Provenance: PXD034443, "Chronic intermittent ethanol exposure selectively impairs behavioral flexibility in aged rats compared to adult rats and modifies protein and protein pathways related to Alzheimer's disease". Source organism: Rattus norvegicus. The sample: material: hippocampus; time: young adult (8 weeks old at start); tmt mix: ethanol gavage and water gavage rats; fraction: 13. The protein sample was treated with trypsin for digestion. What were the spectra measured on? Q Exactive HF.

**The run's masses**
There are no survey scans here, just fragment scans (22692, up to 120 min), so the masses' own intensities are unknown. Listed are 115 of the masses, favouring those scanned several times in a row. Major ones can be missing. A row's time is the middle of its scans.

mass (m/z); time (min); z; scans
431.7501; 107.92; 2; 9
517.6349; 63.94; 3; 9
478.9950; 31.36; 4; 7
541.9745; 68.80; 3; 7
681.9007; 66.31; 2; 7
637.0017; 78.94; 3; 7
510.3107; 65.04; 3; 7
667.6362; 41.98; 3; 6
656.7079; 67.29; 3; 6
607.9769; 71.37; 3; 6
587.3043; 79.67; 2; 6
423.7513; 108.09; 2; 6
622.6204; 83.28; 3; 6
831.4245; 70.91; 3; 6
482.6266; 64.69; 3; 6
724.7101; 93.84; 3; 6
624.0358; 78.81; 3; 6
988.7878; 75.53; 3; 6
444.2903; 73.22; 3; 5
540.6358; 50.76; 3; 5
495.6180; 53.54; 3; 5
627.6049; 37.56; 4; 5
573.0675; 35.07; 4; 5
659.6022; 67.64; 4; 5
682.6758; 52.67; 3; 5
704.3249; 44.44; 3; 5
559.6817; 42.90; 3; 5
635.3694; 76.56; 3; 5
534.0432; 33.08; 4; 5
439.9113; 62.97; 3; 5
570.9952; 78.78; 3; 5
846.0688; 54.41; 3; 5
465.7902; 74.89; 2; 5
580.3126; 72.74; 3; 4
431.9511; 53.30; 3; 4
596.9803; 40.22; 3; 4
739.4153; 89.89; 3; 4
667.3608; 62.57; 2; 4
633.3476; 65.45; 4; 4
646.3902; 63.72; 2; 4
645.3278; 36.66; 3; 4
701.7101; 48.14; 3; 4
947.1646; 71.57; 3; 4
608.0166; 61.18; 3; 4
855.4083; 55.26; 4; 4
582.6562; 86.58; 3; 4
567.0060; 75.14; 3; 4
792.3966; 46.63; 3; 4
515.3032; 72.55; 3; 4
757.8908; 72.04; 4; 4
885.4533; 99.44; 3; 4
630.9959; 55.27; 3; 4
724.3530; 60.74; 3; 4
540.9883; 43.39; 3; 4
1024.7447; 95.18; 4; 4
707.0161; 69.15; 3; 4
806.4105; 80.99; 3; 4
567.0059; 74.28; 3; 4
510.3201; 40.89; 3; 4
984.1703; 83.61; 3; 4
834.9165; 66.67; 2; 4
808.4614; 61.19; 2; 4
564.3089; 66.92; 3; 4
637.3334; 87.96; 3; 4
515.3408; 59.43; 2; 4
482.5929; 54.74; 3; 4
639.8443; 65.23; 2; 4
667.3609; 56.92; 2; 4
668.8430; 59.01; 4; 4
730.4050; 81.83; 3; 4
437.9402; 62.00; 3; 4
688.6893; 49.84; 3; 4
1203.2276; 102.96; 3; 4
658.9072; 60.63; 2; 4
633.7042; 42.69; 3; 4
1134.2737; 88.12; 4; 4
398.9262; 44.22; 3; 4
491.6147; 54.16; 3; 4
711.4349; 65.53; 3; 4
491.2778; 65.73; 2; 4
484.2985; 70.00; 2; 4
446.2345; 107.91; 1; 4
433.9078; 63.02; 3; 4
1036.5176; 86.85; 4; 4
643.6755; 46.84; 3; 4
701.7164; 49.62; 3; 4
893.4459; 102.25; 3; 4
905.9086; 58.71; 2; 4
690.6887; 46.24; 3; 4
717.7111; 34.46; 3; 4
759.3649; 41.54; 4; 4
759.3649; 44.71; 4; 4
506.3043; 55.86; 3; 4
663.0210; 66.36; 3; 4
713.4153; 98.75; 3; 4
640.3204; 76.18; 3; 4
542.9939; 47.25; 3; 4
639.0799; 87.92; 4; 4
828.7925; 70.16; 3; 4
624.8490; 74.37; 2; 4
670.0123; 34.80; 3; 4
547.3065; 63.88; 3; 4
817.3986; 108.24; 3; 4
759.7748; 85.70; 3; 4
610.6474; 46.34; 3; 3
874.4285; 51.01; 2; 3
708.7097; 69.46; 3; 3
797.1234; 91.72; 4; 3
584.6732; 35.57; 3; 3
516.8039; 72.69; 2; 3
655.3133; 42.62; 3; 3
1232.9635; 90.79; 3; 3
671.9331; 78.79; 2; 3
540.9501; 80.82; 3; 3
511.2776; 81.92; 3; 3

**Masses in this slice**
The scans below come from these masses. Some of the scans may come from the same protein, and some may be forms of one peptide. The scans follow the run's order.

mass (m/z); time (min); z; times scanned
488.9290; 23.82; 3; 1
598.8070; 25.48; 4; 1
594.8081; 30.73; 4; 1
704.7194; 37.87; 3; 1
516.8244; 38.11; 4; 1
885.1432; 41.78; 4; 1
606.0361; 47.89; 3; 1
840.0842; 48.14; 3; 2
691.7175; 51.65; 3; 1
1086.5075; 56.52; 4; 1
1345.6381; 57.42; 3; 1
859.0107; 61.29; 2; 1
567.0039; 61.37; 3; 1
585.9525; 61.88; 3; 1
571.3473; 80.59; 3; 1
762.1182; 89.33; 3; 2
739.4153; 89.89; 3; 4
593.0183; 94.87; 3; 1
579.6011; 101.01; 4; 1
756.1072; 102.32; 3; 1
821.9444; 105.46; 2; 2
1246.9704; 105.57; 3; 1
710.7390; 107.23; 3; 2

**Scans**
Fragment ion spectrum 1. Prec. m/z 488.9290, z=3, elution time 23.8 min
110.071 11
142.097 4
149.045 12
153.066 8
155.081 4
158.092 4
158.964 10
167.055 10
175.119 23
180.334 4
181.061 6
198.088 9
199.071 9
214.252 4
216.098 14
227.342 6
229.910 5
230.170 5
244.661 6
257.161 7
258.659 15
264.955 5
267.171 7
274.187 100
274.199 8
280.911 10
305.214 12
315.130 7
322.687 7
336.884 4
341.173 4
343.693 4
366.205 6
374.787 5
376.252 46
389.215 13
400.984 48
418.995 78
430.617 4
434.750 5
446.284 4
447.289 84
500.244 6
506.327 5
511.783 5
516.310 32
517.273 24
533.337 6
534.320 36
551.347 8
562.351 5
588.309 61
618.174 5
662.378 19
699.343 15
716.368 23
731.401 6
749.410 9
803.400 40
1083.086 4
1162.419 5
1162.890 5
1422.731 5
First choice: (tmtpro)-AASQSQAQDVR, 0.99
Interpreted peaks: 158.092 (y1-17), 175.119 (y1), 198.088 (int SQ-18), 216.098 (int SQ), 257.161 (y2-17), 274.187 (y2), 305.214 (tag ion), 315.130 (int AQD), 376.252 (b1), 389.215 (y3), 447.289 (b2), 500.244 (y4-17), 506.327 (a3), 516.310 (b3-18), 517.273 (y4), 534.320 (b3), 588.309 (y5), 662.378 (b4), 699.343 (y6-17), 716.368 (y6), 731.401 (b5-18), 749.410 (b5), 803.400 (y7)

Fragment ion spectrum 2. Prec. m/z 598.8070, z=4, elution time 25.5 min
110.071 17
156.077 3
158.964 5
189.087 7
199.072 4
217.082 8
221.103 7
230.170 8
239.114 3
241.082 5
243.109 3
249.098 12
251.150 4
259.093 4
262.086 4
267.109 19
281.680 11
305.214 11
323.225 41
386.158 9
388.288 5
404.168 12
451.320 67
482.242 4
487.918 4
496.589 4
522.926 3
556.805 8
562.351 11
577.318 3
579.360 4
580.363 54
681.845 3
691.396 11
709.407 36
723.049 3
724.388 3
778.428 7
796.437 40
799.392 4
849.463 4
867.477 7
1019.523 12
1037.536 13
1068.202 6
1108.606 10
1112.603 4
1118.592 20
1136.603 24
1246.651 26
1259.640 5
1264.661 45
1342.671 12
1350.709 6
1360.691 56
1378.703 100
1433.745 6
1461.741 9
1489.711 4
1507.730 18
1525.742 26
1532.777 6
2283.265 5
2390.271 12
First choice: (tmtpro)-EHHLSEVQNM(ox)ASEEK(tmtpro), 0.99
Interpreted peaks: 110.071 (imm H), 189.087 (int SE-28), 199.072 (int SE-18), 217.082 (int SE), 241.082 (int EE-18), 243.109 (int QN), 251.150 (int HL), 259.093 (int EE), 262.086 (int NM(ox)), 281.680 (y2-18^2), 305.214 (tag ion), 451.320 (y1), 562.351 (y2-18), 580.363 (y2), 691.396 (y3-18), 709.407 (y3), 778.428 (y4-18), 796.437 (y4), 849.463 (y5-18), 867.477 (y5), 1019.523 (b6-18), 1037.536 (b6), 1108.606 (a7), 1118.592 (b7-18), 1136.603 (b7), 1246.651 (b8-18), 1264.661 (b8), 1350.709 (a9), 1360.691 (b9-18), 1378.703 (b9), 1461.741 (b10-64), 1507.730 (b10-18), 1525.742 (b10), 1532.777 (b11-64)

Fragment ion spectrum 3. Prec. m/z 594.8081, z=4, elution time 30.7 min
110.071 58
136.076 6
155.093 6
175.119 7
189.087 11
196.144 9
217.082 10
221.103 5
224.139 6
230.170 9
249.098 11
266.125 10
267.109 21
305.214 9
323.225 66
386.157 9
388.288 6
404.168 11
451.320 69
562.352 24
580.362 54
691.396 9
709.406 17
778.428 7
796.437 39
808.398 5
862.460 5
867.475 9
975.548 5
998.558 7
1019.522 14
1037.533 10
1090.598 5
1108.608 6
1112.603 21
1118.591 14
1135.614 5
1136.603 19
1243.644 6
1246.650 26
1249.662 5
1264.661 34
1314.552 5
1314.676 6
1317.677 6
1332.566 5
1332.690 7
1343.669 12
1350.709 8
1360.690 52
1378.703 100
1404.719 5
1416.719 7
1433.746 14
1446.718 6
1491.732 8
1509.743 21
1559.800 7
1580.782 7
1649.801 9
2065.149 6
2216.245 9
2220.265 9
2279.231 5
Relative to scan 2, the neutral mass is about 16.00 Da lighter. Recurring here: scan 2's b7, b8, b9, y1, y2, y3, y4 and y5. Shifted by that mass: that scan's b10 to 1509.743.
First choice: (tmtpro)-EHHLSEVQNMASEEK(tmtpro), 0.99
Interpreted peaks: 110.071 (imm H), 189.087 (int SE-28), 217.082 (int SE), 305.214 (tag ion), 451.320 (y1), 562.352 (y2-18), 580.362 (y2), 691.396 (y3-18), 709.406 (y3), 778.428 (y4-18), 796.437 (y4), 867.475 (y5), 1019.522 (b6-18), 1037.533 (b6), 1108.608 (a7), 1118.591 (b7-18), 1136.603 (b7), 1246.650 (b8-18), 1264.661 (b8), 1350.709 (a9), 1360.690 (b9-18), 1378.703 (b9), 1491.732 (b10-18), 1509.743 (b10), 1580.782 (b11), 1649.801 (b12-18)

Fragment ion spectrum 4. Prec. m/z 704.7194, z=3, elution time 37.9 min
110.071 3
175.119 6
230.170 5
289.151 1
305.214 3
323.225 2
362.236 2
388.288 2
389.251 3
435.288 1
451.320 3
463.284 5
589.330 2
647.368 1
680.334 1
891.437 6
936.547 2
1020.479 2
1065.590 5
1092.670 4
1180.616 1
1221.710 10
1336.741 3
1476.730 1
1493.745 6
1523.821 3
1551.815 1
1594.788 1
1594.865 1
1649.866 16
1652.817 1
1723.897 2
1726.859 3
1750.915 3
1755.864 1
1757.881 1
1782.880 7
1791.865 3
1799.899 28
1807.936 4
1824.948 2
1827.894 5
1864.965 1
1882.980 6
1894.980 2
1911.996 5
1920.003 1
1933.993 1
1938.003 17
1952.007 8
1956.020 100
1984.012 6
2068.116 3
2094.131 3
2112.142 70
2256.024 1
First choice: (tmtpro)-GTPSEDEAK(tmtpro)AETIR, 0.99
Interpreted peaks: 175.119 (y1), 305.214 (tag ion), 362.236 (b1), 389.251 (y3), 435.288 (a2), 463.284 (b2), 589.330 (y5), 647.368 (b4), 891.437 (b6), 1020.479 (b7), 1092.670 (y7), 1221.710 (y8), 1336.741 (y9), 1523.821 (b9), 1594.865 (b10), 1649.866 (y12), 1723.897 (b11), 1750.915 (y13), 1807.936 (b12-17), 1824.948 (b12), 2112.142 (precursor)

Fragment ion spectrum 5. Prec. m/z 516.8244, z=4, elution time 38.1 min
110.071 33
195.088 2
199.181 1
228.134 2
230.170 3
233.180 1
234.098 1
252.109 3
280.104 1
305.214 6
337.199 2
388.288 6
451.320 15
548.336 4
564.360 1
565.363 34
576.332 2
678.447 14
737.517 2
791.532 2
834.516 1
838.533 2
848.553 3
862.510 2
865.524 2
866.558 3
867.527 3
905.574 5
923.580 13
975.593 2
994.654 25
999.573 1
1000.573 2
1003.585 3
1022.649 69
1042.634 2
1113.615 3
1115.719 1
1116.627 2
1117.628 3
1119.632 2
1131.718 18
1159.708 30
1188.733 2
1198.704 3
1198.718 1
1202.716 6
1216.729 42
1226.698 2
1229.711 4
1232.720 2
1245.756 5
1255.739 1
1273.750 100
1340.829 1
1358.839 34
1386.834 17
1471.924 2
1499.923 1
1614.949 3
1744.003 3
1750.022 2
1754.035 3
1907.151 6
First choice: (tmtpro)-K(tmtpro)EGVHGGLINK(tmtpro), 0.99
Interpreted peaks: 110.071 (imm H), 195.088 (int HG), 228.134 (int IN), 252.109 (int HGG), 305.214 (tag ion), 451.320 (y1), 548.336 (y2-17), 565.363 (y2), 678.447 (y3), 737.517 (b1), 791.532 (y4), 848.553 (y5), 866.558 (b2), 905.574 (y6), 923.580 (b3), 994.654 (a4), 1022.649 (b4), 1042.634 (y7), 1131.718 (a5), 1159.708 (b5), 1188.733 (a6), 1198.718 (y9), 1216.729 (b6), 1245.756 (a7), 1255.739 (b7-18), 1273.750 (b7), 1358.839 (a8), 1386.834 (b8), 1471.924 (a9), 1499.923 (b9)

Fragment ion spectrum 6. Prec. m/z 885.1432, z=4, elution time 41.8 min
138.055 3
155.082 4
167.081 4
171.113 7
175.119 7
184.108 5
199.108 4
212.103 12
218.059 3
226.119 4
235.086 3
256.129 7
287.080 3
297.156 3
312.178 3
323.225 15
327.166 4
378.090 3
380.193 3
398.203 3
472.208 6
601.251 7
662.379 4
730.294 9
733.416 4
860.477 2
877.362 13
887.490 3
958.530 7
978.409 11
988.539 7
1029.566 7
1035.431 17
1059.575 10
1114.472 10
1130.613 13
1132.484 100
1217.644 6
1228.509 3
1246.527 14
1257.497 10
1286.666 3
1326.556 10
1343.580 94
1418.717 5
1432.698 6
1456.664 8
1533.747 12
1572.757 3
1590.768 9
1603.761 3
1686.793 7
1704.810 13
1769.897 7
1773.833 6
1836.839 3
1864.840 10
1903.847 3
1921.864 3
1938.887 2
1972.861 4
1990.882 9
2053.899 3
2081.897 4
First choice: (tmtpro)-TPGAAASGAAASSNDGNC(cam)GC(cam)LPNPGTFEEC(cam)HR, 0.98
Interpreted peaks: 155.082 (int PG), 175.119 (y1), 184.108 (int PN-28), 212.103 (int PN), 218.059 (int C(cam)G), 226.119 (int PGA), 256.129 (int PGT), 297.156 (int PGAA), 312.178 (y2), 378.090 (int C(cam)GC(cam)), 472.208 (y3), 601.251 (y4), 730.294 (y5), 860.477 (b7), 877.362 (y6), 978.409 (y7), 988.539 (b9), 1035.431 (y8), 1059.575 (b10), 1114.472 (y9-18), 1130.613 (b11), 1132.484 (y9), 1217.644 (b12), 1228.509 (y10-18), 1246.527 (y10), 1286.666 (b13-18), 1326.556 (y11-17), 1343.580 (y11), 1418.717 (b14), 1456.664 (y12), 1533.747 (b15), 1572.757 (b16-18), 1590.768 (b16), 1686.793 (b17-18), 1704.810 (b17), 1836.839 (a18), 1864.840 (b18), 1903.847 (b19-18), 1921.864 (b19), 2053.899 (a20), 2081.897 (b20)

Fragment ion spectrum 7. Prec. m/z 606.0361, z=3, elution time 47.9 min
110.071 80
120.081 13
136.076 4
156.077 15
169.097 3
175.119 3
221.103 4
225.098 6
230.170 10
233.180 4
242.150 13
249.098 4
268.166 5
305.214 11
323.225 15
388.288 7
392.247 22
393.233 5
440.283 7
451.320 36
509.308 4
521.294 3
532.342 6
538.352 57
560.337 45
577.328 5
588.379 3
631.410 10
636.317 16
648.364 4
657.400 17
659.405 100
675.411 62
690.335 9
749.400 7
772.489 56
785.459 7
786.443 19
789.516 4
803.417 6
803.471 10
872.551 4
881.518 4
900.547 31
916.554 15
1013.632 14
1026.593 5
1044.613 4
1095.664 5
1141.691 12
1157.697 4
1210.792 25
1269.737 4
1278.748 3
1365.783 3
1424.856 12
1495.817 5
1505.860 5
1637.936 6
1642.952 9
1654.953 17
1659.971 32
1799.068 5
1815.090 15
First choice: (tmtpro)-SPAVLQLQHSK(tmtpro), 0.99
Interpreted peaks: 110.071 (imm H), 169.097 (int PA), 225.098 (int HS), 242.150 (int LQ), 268.166 (int PAV), 305.214 (tag ion), 392.247 (b1), 393.233 (y4-18^2), 451.320 (y1), 509.308 (int PAVLQ), 532.342 (a3), 538.352 (y2), 560.337 (b3), 631.410 (a4), 657.400 (y3-18), 659.405 (b4), 675.411 (y3), 772.489 (b5), 785.459 (y4-18), 786.443 (y4-17), 803.471 (y4), 872.551 (a6), 900.547 (b6), 916.554 (y5), 1013.632 (b7), 1026.593 (y6-18), 1044.613 (y6), 1141.691 (b8), 1157.697 (y7), 1278.748 (b9), 1365.783 (b10), 1424.856 (y10)

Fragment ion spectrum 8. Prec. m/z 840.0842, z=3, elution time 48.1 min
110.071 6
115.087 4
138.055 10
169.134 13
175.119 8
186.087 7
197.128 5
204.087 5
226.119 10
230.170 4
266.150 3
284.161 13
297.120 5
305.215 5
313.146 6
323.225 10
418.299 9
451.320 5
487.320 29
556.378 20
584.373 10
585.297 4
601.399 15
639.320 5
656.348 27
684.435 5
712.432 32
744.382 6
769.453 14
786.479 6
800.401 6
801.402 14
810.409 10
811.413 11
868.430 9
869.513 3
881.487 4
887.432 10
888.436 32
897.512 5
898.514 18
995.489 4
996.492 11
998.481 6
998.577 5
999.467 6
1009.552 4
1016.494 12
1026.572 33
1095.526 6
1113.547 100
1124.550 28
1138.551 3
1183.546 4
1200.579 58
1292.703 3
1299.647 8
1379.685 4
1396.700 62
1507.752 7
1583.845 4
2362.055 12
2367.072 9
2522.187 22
First choice: (tmtpro)-LS(ph)PQGQQPVSPQSGSPQQQR, 0.99
Interpreted peaks: 175.119 (y1), 266.150 (int PVS-18), 284.161 (int PVS), 305.215 (tag ion), 418.299 (b1), 487.320 (b2-98), 584.373 (b3-98), 585.297 (b2), 639.320 (y5-17), 656.348 (y5), 712.432 (b4-98), 769.453 (b5-98), 800.401 (y7), 810.409 (b4), 887.432 (y8), 897.512 (b6-98), 995.489 (b6), 1095.526 (y10-17)

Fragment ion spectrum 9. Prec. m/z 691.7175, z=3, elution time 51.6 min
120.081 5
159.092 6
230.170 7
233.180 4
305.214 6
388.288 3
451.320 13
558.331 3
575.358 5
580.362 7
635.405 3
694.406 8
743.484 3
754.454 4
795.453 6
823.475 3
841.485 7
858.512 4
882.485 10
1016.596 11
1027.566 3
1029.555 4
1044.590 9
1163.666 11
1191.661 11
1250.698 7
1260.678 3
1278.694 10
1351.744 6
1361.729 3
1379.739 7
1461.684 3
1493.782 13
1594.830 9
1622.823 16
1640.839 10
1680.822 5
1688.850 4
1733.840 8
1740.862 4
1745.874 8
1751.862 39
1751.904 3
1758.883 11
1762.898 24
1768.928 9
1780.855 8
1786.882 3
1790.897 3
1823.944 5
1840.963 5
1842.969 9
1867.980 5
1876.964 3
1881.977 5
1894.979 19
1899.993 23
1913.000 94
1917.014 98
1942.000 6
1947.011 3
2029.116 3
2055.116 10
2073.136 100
First choice: (tmtpro)-NRPVSWFSTNEK(tmtpro), 0.99
Interpreted peaks: 120.081 (imm F), 159.092 (imm W), 305.214 (tag ion), 451.320 (y1), 558.331 (b2-17), 575.358 (b2), 580.362 (y2), 694.406 (y3), 754.454 (b4-17), 795.453 (y4), 841.485 (b5-17), 858.512 (b5), 882.485 (y5), 1016.596 (a6), 1027.566 (b6-17), 1029.555 (y6), 1044.590 (b6), 1163.666 (a7), 1191.661 (b7), 1250.698 (a8), 1260.678 (b8-18), 1278.694 (b8), 1351.744 (a9), 1361.729 (b9-18), 1379.739 (b9), 1493.782 (b10), 1594.830 (a11), 1622.823 (b11), 2073.136 (precursor)

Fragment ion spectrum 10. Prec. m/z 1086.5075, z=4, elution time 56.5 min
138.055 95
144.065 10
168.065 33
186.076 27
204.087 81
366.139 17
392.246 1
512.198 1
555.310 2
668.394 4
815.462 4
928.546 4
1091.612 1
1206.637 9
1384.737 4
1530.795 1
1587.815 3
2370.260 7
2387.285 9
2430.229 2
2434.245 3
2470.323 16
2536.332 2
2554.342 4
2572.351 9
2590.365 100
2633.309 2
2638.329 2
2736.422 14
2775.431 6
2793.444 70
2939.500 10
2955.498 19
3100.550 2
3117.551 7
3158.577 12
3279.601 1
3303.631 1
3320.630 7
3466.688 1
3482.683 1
First choice: (tmtpro)-SYIFIYDGNK(tmtpro)NSTTR, glycosylated (about 1956 Da of glycan, composition uncertain), 0.90
Interpreted peaks: 138.055 (oxonium HexNAc fragment), 144.065 (oxonium HexNAc fragment), 168.065 (oxonium HexNAc-2H2O), 186.076 (oxonium HexNAc-H2O), 204.087 (oxonium HexNAc), 366.139 (oxonium HexHexNAc), 392.246 (b1), 512.198 (oxonium HexHexNAcFuc), 555.310 (b2), 668.394 (b3), 815.462 (b4), 928.546 (b5), 1091.612 (b6), 1206.637 (b7), 2387.285 (Y0), 2590.365 (Y1), 2736.422 (Y1+Fuc), 2793.444 (Y2), 2939.500 (Y2+Fuc), 2955.498 (Y3), 3117.551 (Y4), 3279.601 (Y5)

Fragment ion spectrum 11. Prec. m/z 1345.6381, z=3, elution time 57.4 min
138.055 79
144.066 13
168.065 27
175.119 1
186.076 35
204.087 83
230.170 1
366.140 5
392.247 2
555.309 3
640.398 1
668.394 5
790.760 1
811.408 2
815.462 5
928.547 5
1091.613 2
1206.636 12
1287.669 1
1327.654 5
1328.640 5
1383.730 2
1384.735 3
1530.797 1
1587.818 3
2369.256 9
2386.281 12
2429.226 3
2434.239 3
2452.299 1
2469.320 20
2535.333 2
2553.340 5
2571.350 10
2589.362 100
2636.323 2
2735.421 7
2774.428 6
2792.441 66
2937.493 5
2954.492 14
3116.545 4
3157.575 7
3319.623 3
First choice: no confident match

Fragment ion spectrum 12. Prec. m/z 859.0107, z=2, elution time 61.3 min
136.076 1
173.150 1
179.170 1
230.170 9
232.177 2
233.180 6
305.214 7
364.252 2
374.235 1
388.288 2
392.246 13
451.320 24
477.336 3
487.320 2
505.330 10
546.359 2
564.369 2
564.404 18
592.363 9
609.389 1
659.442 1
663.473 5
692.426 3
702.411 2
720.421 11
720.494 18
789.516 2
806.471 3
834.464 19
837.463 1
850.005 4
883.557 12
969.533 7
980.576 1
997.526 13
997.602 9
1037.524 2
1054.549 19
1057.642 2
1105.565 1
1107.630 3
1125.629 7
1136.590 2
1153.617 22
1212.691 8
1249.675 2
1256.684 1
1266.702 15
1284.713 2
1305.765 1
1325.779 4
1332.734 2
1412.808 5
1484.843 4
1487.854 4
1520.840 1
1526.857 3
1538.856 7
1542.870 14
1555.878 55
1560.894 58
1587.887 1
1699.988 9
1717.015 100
First choice: (tmtpro)-SLSQNYGVLK(tmtpro), 0.99
Interpreted peaks: 136.076 (imm Y), 305.214 (tag ion), 364.252 (a1), 392.246 (b1), 451.320 (y1), 477.336 (a2), 487.320 (b2-18), 505.330 (b2), 564.369 (a3), 564.404 (y2), 592.363 (b3), 663.473 (y3), 692.426 (a4), 702.411 (b4-18), 720.421 (b4), 720.494 (y4), 806.471 (a5), 834.464 (b5), 850.005 (precursor-18^2), 883.557 (y5), 969.533 (a6), 980.576 (y6-17), 997.526 (b6), 997.602 (y6), 1037.524 (b7-17), 1054.549 (b7), 1125.629 (a8), 1136.590 (b8-17), 1153.617 (b8), 1212.691 (y8), 1249.675 (b9-17), 1266.702 (b9), 1325.779 (y9), 1717.015 (precursor)

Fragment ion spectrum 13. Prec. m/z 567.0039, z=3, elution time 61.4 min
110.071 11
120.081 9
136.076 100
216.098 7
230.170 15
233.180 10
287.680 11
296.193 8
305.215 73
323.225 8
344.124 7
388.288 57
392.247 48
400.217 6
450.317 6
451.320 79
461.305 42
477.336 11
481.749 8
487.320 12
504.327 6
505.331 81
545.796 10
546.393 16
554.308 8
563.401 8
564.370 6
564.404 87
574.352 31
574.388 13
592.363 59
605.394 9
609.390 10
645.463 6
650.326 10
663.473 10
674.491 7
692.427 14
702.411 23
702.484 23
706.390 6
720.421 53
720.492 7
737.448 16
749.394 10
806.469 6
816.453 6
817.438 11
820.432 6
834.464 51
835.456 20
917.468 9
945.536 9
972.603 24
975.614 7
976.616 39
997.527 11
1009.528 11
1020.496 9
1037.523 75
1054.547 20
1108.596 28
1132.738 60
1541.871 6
First choice: unassigned

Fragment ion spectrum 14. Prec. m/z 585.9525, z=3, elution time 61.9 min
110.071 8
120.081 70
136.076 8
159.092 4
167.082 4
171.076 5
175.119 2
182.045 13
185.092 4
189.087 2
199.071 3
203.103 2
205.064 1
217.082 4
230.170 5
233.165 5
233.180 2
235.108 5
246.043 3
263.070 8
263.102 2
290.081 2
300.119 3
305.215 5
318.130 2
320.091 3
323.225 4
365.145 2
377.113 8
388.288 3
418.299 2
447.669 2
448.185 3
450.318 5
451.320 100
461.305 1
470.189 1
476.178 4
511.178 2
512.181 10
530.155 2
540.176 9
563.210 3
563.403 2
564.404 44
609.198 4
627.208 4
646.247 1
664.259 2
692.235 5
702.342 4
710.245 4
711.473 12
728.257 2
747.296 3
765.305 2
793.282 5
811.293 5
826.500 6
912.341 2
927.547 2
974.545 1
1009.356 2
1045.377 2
First choice: DM(ox)GGYSTTTDFIK(tmtpro), 0.99
Interpreted peaks: 120.081 (imm F), 136.076 (imm Y), 171.076 (int ST-18), 185.092 (int TT-18), 189.087 (int ST), 199.071 (b2-64), 203.103 (int TT), 205.064 (int M(ox)G), 217.082 (int TD), 235.108 (int DF-28), 263.070 (b2), 263.102 (int DF), 300.119 (int TTD-18), 305.215 (tag ion), 318.130 (int TTD), 320.091 (b3), 365.145 (int GGYS), 377.113 (b4), 451.320 (y1), 476.178 (b5-64), 512.181 (a5), 540.176 (b5), 563.210 (b6-64), 564.404 (y2), 609.198 (b6-18), 627.208 (b6), 664.259 (b7-64), 710.245 (b7-18), 711.473 (y3), 728.257 (b7), 765.305 (b8-64), 811.293 (b8-18), 826.500 (y4), 912.341 (b9-18), 927.547 (y5), 1045.377 (b10)

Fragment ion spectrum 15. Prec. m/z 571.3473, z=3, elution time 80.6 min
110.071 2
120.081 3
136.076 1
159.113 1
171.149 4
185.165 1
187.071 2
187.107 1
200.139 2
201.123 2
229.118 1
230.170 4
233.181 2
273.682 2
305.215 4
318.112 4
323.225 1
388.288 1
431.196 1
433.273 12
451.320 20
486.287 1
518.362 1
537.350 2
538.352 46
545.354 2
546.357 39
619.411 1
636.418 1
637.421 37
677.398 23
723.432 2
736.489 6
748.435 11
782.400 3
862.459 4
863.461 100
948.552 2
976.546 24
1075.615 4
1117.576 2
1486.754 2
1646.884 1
First choice: (tmtpro)-QLMADLVVSK(tmtpro), 0.99
Interpreted peaks: 159.113 (int VS-28), 187.071 (int AD), 187.107 (int VS), 201.123 (int DL-28), 229.118 (int DL), 305.215 (tag ion), 318.112 (int MAD), 431.196 (int LMAD), 433.273 (b1), 451.320 (y1), 518.362 (a2), 538.352 (y2), 546.357 (b2), 619.411 (y3-18), 637.421 (y3), 677.398 (b3), 736.489 (y4), 748.435 (b4), 863.461 (b5), 948.552 (a6), 976.546 (b6), 1075.615 (b7)

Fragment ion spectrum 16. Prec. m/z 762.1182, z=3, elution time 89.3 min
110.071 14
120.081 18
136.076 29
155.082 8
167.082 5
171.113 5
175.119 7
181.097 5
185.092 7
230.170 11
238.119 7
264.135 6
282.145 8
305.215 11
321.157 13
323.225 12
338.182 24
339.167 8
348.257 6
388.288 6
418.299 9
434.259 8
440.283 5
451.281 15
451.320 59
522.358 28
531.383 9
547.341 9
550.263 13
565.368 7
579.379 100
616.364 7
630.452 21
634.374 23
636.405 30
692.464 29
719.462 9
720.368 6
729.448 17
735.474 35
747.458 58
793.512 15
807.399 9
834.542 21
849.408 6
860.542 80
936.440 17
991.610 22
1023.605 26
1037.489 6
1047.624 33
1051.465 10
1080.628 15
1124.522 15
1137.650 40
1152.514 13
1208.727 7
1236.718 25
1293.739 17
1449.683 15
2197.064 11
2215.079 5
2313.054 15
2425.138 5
First choice: (tmtpro)-ELSILYGGVGPTTIGAK(tmtpro), 0.99
Interpreted peaks: 136.076 (imm Y), 155.082 (int GP), 171.113 (int IG), 305.215 (tag ion), 434.259 (b1), 451.320 (y1), 522.358 (y2), 547.341 (b2), 579.379 (y3), 616.364 (b3-18), 634.374 (b3), 692.464 (y4), 719.462 (a4), 729.448 (b4-18), 747.458 (b4), 793.512 (y5), 860.542 (b5), 991.610 (y7), 1023.605 (b6), 1080.628 (b7), 1137.650 (b8), 1208.727 (a9), 1236.718 (b9), 1293.739 (b10)

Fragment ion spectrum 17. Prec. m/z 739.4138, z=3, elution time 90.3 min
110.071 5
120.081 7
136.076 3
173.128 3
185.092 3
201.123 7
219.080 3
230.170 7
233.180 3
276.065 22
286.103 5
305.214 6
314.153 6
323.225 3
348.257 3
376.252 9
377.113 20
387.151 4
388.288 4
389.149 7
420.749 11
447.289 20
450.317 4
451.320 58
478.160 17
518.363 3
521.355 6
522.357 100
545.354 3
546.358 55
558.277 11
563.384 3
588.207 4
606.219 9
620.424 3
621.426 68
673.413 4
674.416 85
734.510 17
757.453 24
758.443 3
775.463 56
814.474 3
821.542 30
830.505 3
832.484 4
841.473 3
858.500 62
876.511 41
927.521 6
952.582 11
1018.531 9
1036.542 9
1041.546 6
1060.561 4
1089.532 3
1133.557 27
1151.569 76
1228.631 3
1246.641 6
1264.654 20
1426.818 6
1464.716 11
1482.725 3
First choice: (tmtpro)-AAVQTTC(cam)DLMSLVAK(tmtpro), 0.99
Interpreted peaks: 173.128 (int SL-28), 201.123 (int SL), 219.080 (int MS), 276.065 (int C(cam)D), 305.214 (tag ion), 348.257 (a1), 376.252 (b1), 377.113 (int TC(cam)D), 389.149 (int C(cam)DL), 447.289 (b2), 451.320 (y1), 478.160 (int TTC(cam)D), 518.363 (a3), 522.357 (y2), 546.358 (b3), 621.426 (y3), 674.416 (b4), 734.510 (y4), 757.453 (b5-18), 758.443 (b5-17), 775.463 (b5), 821.542 (y5), 858.500 (b6-18), 876.511 (b6), 952.582 (y6), 1018.531 (b7-18), 1036.542 (b7), 1133.557 (b8-18), 1151.569 (b8), 1246.641 (b9-18), 1264.654 (b9), 1464.716 (b11-18), 1482.725 (b11)

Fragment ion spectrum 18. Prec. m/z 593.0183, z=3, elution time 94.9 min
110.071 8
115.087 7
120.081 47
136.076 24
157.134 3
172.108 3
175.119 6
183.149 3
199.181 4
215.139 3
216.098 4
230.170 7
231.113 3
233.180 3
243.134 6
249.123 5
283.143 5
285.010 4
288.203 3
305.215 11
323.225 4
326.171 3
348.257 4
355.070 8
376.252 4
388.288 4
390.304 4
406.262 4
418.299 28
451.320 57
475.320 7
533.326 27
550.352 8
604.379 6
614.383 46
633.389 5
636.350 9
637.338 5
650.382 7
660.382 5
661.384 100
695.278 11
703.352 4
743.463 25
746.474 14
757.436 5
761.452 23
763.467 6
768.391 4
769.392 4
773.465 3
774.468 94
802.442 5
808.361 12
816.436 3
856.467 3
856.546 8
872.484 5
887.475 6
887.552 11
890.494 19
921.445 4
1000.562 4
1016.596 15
First choice: (tmtpro)-LDQLIEFYK(tmtpro), 0.99
Interpreted peaks: 120.081 (imm F), 136.076 (imm Y), 215.139 (int IE-28), 243.134 (int IE), 305.215 (tag ion), 390.304 (a1), 418.299 (b1), 451.320 (y1), 533.326 (b2), 614.383 (y2), 633.389 (a3), 661.384 (b3), 746.474 (a4), 757.436 (b4-17), 761.452 (y3), 774.468 (b4), 872.484 (y4-18), 887.552 (b5), 890.494 (y4), 1016.596 (b6)

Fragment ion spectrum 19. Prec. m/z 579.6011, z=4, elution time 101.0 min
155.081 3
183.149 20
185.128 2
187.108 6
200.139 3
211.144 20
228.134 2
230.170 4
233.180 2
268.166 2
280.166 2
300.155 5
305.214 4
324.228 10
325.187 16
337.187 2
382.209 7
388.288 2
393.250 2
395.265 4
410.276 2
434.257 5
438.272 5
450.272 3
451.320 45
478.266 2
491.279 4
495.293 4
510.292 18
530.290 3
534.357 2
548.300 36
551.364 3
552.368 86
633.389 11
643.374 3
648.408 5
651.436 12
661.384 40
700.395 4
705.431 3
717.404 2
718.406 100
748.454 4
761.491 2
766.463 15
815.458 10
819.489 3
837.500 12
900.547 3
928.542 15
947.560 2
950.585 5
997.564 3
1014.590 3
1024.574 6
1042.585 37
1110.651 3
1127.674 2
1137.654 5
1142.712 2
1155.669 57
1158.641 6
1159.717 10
First choice: (tmtpro)-EGGLGPLNIPLLADVTK(tmtpro), 0.99
Interpreted peaks: 155.081 (int GP), 183.149 (int PL-28), 185.128 (int LA), 200.139 (int LN-28), 211.144 (int PL), 228.134 (int LN), 268.166 (int LGP), 300.155 (int LAD), 305.214 (tag ion), 324.228 (int IPL), 325.187 (int PLN), 382.209 (int GPLN), 395.265 (int PLLA), 434.257 (b1), 438.272 (int PLNI), 451.320 (y1), 491.279 (b2), 510.292 (int PLLAD), 530.290 (b3-18), 534.357 (y2-18), 548.300 (b3), 552.368 (y2), 633.389 (a4), 643.374 (b4-18), 648.408 (int PLNIPL), 651.436 (y3), 661.384 (b4), 700.395 (b5-18), 718.406 (b5), 748.454 (y4-18), 766.463 (y4), 815.458 (b6), 819.489 (y5-18), 837.500 (y5), 900.547 (a7), 928.542 (b7), 950.585 (y6), 1014.590 (a8), 1024.574 (b8-18), 1042.585 (b8), 1127.674 (a9), 1137.654 (b9-18), 1142.712 (y8-18), 1155.669 (b9)

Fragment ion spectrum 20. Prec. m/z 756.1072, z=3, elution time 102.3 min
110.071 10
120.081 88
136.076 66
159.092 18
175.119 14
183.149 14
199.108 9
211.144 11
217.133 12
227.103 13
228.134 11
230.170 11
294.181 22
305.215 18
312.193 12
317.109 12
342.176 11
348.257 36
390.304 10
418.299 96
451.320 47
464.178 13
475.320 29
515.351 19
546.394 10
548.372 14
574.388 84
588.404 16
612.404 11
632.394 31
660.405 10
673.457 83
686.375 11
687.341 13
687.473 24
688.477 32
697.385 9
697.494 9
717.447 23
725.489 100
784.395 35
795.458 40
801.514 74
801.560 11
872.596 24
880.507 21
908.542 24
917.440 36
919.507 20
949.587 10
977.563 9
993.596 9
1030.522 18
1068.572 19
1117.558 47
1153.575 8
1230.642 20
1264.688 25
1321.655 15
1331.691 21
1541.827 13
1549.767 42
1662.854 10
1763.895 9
First choice: (tmtpro)-LPPLPLTLSLC(cam)AFLNHR, 0.99
Interpreted peaks: 110.071 (imm H), 120.081 (imm F), 175.119 (y1), 294.181 (int PLT-18), 305.215 (tag ion), 312.193 (int PLT), 390.304 (a1), 418.299 (b1), 515.351 (b2), 612.404 (b3), 686.375 (y5), 697.494 (a4), 725.489 (b4), 917.440 (y7), 1030.522 (y8), 1117.558 (y9), 1230.642 (y10), 1331.691 (y11), 1541.827 (y13)

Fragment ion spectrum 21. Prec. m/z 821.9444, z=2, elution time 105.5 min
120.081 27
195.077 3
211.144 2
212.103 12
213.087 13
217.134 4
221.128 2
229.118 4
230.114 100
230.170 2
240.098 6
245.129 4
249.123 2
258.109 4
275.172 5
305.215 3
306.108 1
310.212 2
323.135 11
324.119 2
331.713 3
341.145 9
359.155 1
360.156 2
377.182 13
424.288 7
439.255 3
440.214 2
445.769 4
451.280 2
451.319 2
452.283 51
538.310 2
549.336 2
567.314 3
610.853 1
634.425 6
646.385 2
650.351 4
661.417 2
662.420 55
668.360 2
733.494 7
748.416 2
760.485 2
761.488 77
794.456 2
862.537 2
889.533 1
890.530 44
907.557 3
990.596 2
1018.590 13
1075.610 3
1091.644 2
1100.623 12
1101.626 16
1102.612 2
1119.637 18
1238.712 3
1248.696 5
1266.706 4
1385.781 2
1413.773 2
First choice: (tmtpro)-FPLVEQTFFPN, 0.99
Interpreted peaks: 120.081 (imm F), 211.144 (int PL), 212.103 (y2-18), 213.087 (y2-17), 217.134 (int FP-28), 221.128 (int TF-28), 229.118 (int VE), 230.114 (y2), 240.098 (int EQ-18), 245.129 (int FP), 249.123 (int TF), 258.109 (int EQ), 305.215 (tag ion), 310.212 (int PLV), 341.145 (int EQT-18), 359.155 (int EQT), 360.156 (y3-17), 377.182 (y3), 424.288 (a1), 439.255 (int PLVE), 452.283 (b1), 549.336 (b2), 567.314 (int PLVEQ), 634.425 (a3), 662.420 (b3), 668.360 (int PLVEQT), 733.494 (a4), 761.488 (b4), 862.537 (a5), 890.530 (b5), 990.596 (a6), 1018.590 (b6), 1091.644 (a7), 1101.626 (b7-18), 1102.612 (b7-17), 1119.637 (b7), 1238.712 (a8), 1248.696 (b8-18), 1266.706 (b8), 1385.781 (a9), 1413.773 (b9)

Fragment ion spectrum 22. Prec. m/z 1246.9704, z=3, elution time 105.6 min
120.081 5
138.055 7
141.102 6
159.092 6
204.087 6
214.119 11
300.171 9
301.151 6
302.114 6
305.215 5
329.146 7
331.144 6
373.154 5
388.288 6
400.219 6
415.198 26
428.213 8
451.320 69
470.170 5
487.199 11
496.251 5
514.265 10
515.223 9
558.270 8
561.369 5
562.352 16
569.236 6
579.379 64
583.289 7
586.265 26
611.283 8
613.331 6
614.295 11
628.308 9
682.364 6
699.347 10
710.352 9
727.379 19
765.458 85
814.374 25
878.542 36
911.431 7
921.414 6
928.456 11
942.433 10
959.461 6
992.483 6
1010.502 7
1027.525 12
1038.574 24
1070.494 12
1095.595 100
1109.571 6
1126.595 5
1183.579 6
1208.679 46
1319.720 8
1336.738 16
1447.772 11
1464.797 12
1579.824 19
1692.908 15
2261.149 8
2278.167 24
First choice: IWDVNVNSVVSTFPMGSNVLDQQLGC(cam)LWQK(tmtpro), 0.99
Interpreted peaks: 120.081 (imm F), 159.092 (imm W), 214.119 (int VN), 300.171 (b2), 301.151 (int VNS), 302.114 (int WD), 305.215 (tag ion), 329.146 (int DVN), 331.144 (int LGC(cam)), 373.154 (int PMGS), 400.219 (int VNSV), 415.198 (b3), 428.213 (int DVNV), 451.320 (y1), 487.199 (int PMGSN), 496.251 (b4-18), 514.265 (b4), 515.223 (int WDVN), 561.369 (y2-18), 562.352 (y2-17), 579.379 (y2), 586.265 (int PMGSNV), 611.283 (b5-17), 628.308 (b5), 710.352 (b6-17), 727.379 (b6), 765.458 (y3), 878.542 (y4), 911.431 (b8-17), 928.456 (b8), 1010.502 (b9-17), 1027.525 (b9), 1038.574 (y5), 1095.595 (y6), 1109.571 (b10-17), 1126.595 (b10), 1208.679 (y7), 1319.720 (y8-17), 1336.738 (y8), 1447.772 (y9-17), 1464.797 (y9), 1579.824 (y10), 1692.908 (y11), 2261.149 (y17-17), 2278.167 (y17)

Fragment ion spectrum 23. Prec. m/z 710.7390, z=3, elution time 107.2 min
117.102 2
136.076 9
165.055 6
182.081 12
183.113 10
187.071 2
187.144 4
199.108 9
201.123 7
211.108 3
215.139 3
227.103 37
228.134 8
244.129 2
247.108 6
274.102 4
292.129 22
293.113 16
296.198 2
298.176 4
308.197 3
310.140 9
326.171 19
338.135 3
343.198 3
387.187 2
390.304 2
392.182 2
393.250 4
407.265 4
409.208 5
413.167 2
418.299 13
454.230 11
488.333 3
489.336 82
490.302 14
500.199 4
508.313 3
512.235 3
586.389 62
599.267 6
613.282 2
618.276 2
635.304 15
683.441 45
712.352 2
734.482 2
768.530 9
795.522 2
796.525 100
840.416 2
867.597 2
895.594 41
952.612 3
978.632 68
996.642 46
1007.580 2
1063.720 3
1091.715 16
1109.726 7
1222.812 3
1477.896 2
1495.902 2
First choice: unidentified

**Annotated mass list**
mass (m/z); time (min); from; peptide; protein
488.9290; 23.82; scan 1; (tmtpro)-AASQSQAQDVR; Idh3B
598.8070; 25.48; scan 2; (tmtpro)-EHHLSEVQNM(ox)ASEEK(tmtpro); Idh3B
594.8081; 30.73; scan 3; (tmtpro)-EHHLSEVQNMASEEK(tmtpro); Idh3B
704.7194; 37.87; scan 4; (tmtpro)-GTPSEDEAK(tmtpro)AETIR; Syn3
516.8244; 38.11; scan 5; (tmtpro)-K(tmtpro)EGVHGGLINK(tmtpro); Pfn1
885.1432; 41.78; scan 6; (tmtpro)-TPGAAASGAAASSNDGNC(cam)GC(cam)LPNPGTFEEC(cam)HR; Tomm40
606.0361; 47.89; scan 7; (tmtpro)-SPAVLQLQHSK(tmtpro); Inpp5d
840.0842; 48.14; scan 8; (tmtpro)-LS(ph)PQGQQPVSPQSGSPQQQR; Syn3
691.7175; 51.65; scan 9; (tmtpro)-NRPVSWFSTNEK(tmtpro); Cd47
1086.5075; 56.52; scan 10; (tmtpro)-SYIFIYDGNK(tmtpro)NSTTR carrying about 1956 Da of N-glycan of unsettled composition; Cd47
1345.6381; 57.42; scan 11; unlabelled; -
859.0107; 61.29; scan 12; (tmtpro)-SLSQNYGVLK(tmtpro); Prdx2
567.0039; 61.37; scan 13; unlabelled; -
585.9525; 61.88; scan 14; DM(ox)GGYSTTTDFIK(tmtpro); Idh3B
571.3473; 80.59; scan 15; (tmtpro)-QLMADLVVSK(tmtpro); Syn3
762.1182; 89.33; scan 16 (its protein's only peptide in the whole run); (tmtpro)-ELSILYGGVGPTTIGAK(tmtpro); Aox1 (rests on one peptide)
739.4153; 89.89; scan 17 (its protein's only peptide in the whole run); (tmtpro)-AAVQTTC(cam)DLMSLVAK(tmtpro); Phka1 (rests on one peptide)
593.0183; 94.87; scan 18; (tmtpro)-LDQLIEFYK(tmtpro); Inpp5d
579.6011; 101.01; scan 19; (tmtpro)-EGGLGPLNIPLLADVTK(tmtpro); Prdx2
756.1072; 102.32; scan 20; (tmtpro)-LPPLPLTLSLC(cam)AFLNHR; Tomm40
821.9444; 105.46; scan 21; (tmtpro)-FPLVEQTFFPN; Syn3
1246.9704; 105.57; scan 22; IWDVNVNSVVSTFPMGSNVLDQQLGC(cam)LWQK(tmtpro); Wdr1
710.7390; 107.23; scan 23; unlabelled; -

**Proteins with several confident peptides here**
- Scans 1, 2, 3 and 14: 3 peptides of Isocitrate dehydrogenase [NAD] subunit beta, mitochondrial (Idh3B, Q68FX0). These scans cover residues 34-44, 82-96 and 362-374 of its 385 residues.
- Scans 4, 8, 15 and 21: 4 peptides of Synapsin-3 (Syn3, O70441). These scans cover residues 222-232, 382-391, 460-479 and 554-567 of its 579 residues.
- Scans 6 and 20: 2 peptides of Mitochondrial import receptor subunit TOM40 homolog (Tomm40, Q75Q40). These scans cover residues 57-88 and 332-348 of its 361 residues.
- Scans 7 and 18: 2 peptides of Phosphatidylinositol 3,4,5-trisphosphate 5-phosphatase 1 (Inpp5d, P97573). These scans cover residues 82-90 and 1151-1161 of its 1190 residues.
- Scans 9 and 10: 2 peptides of Leukocyte surface antigen CD47 (Cd47, P97829). These scans cover residues 63-77 and 129-140 of its 303 residues.
- Scans 12 and 19: 2 peptides of Peroxiredoxin-2 (Prdx2, P35704). These scans cover residues 93-119 of its 198 residues.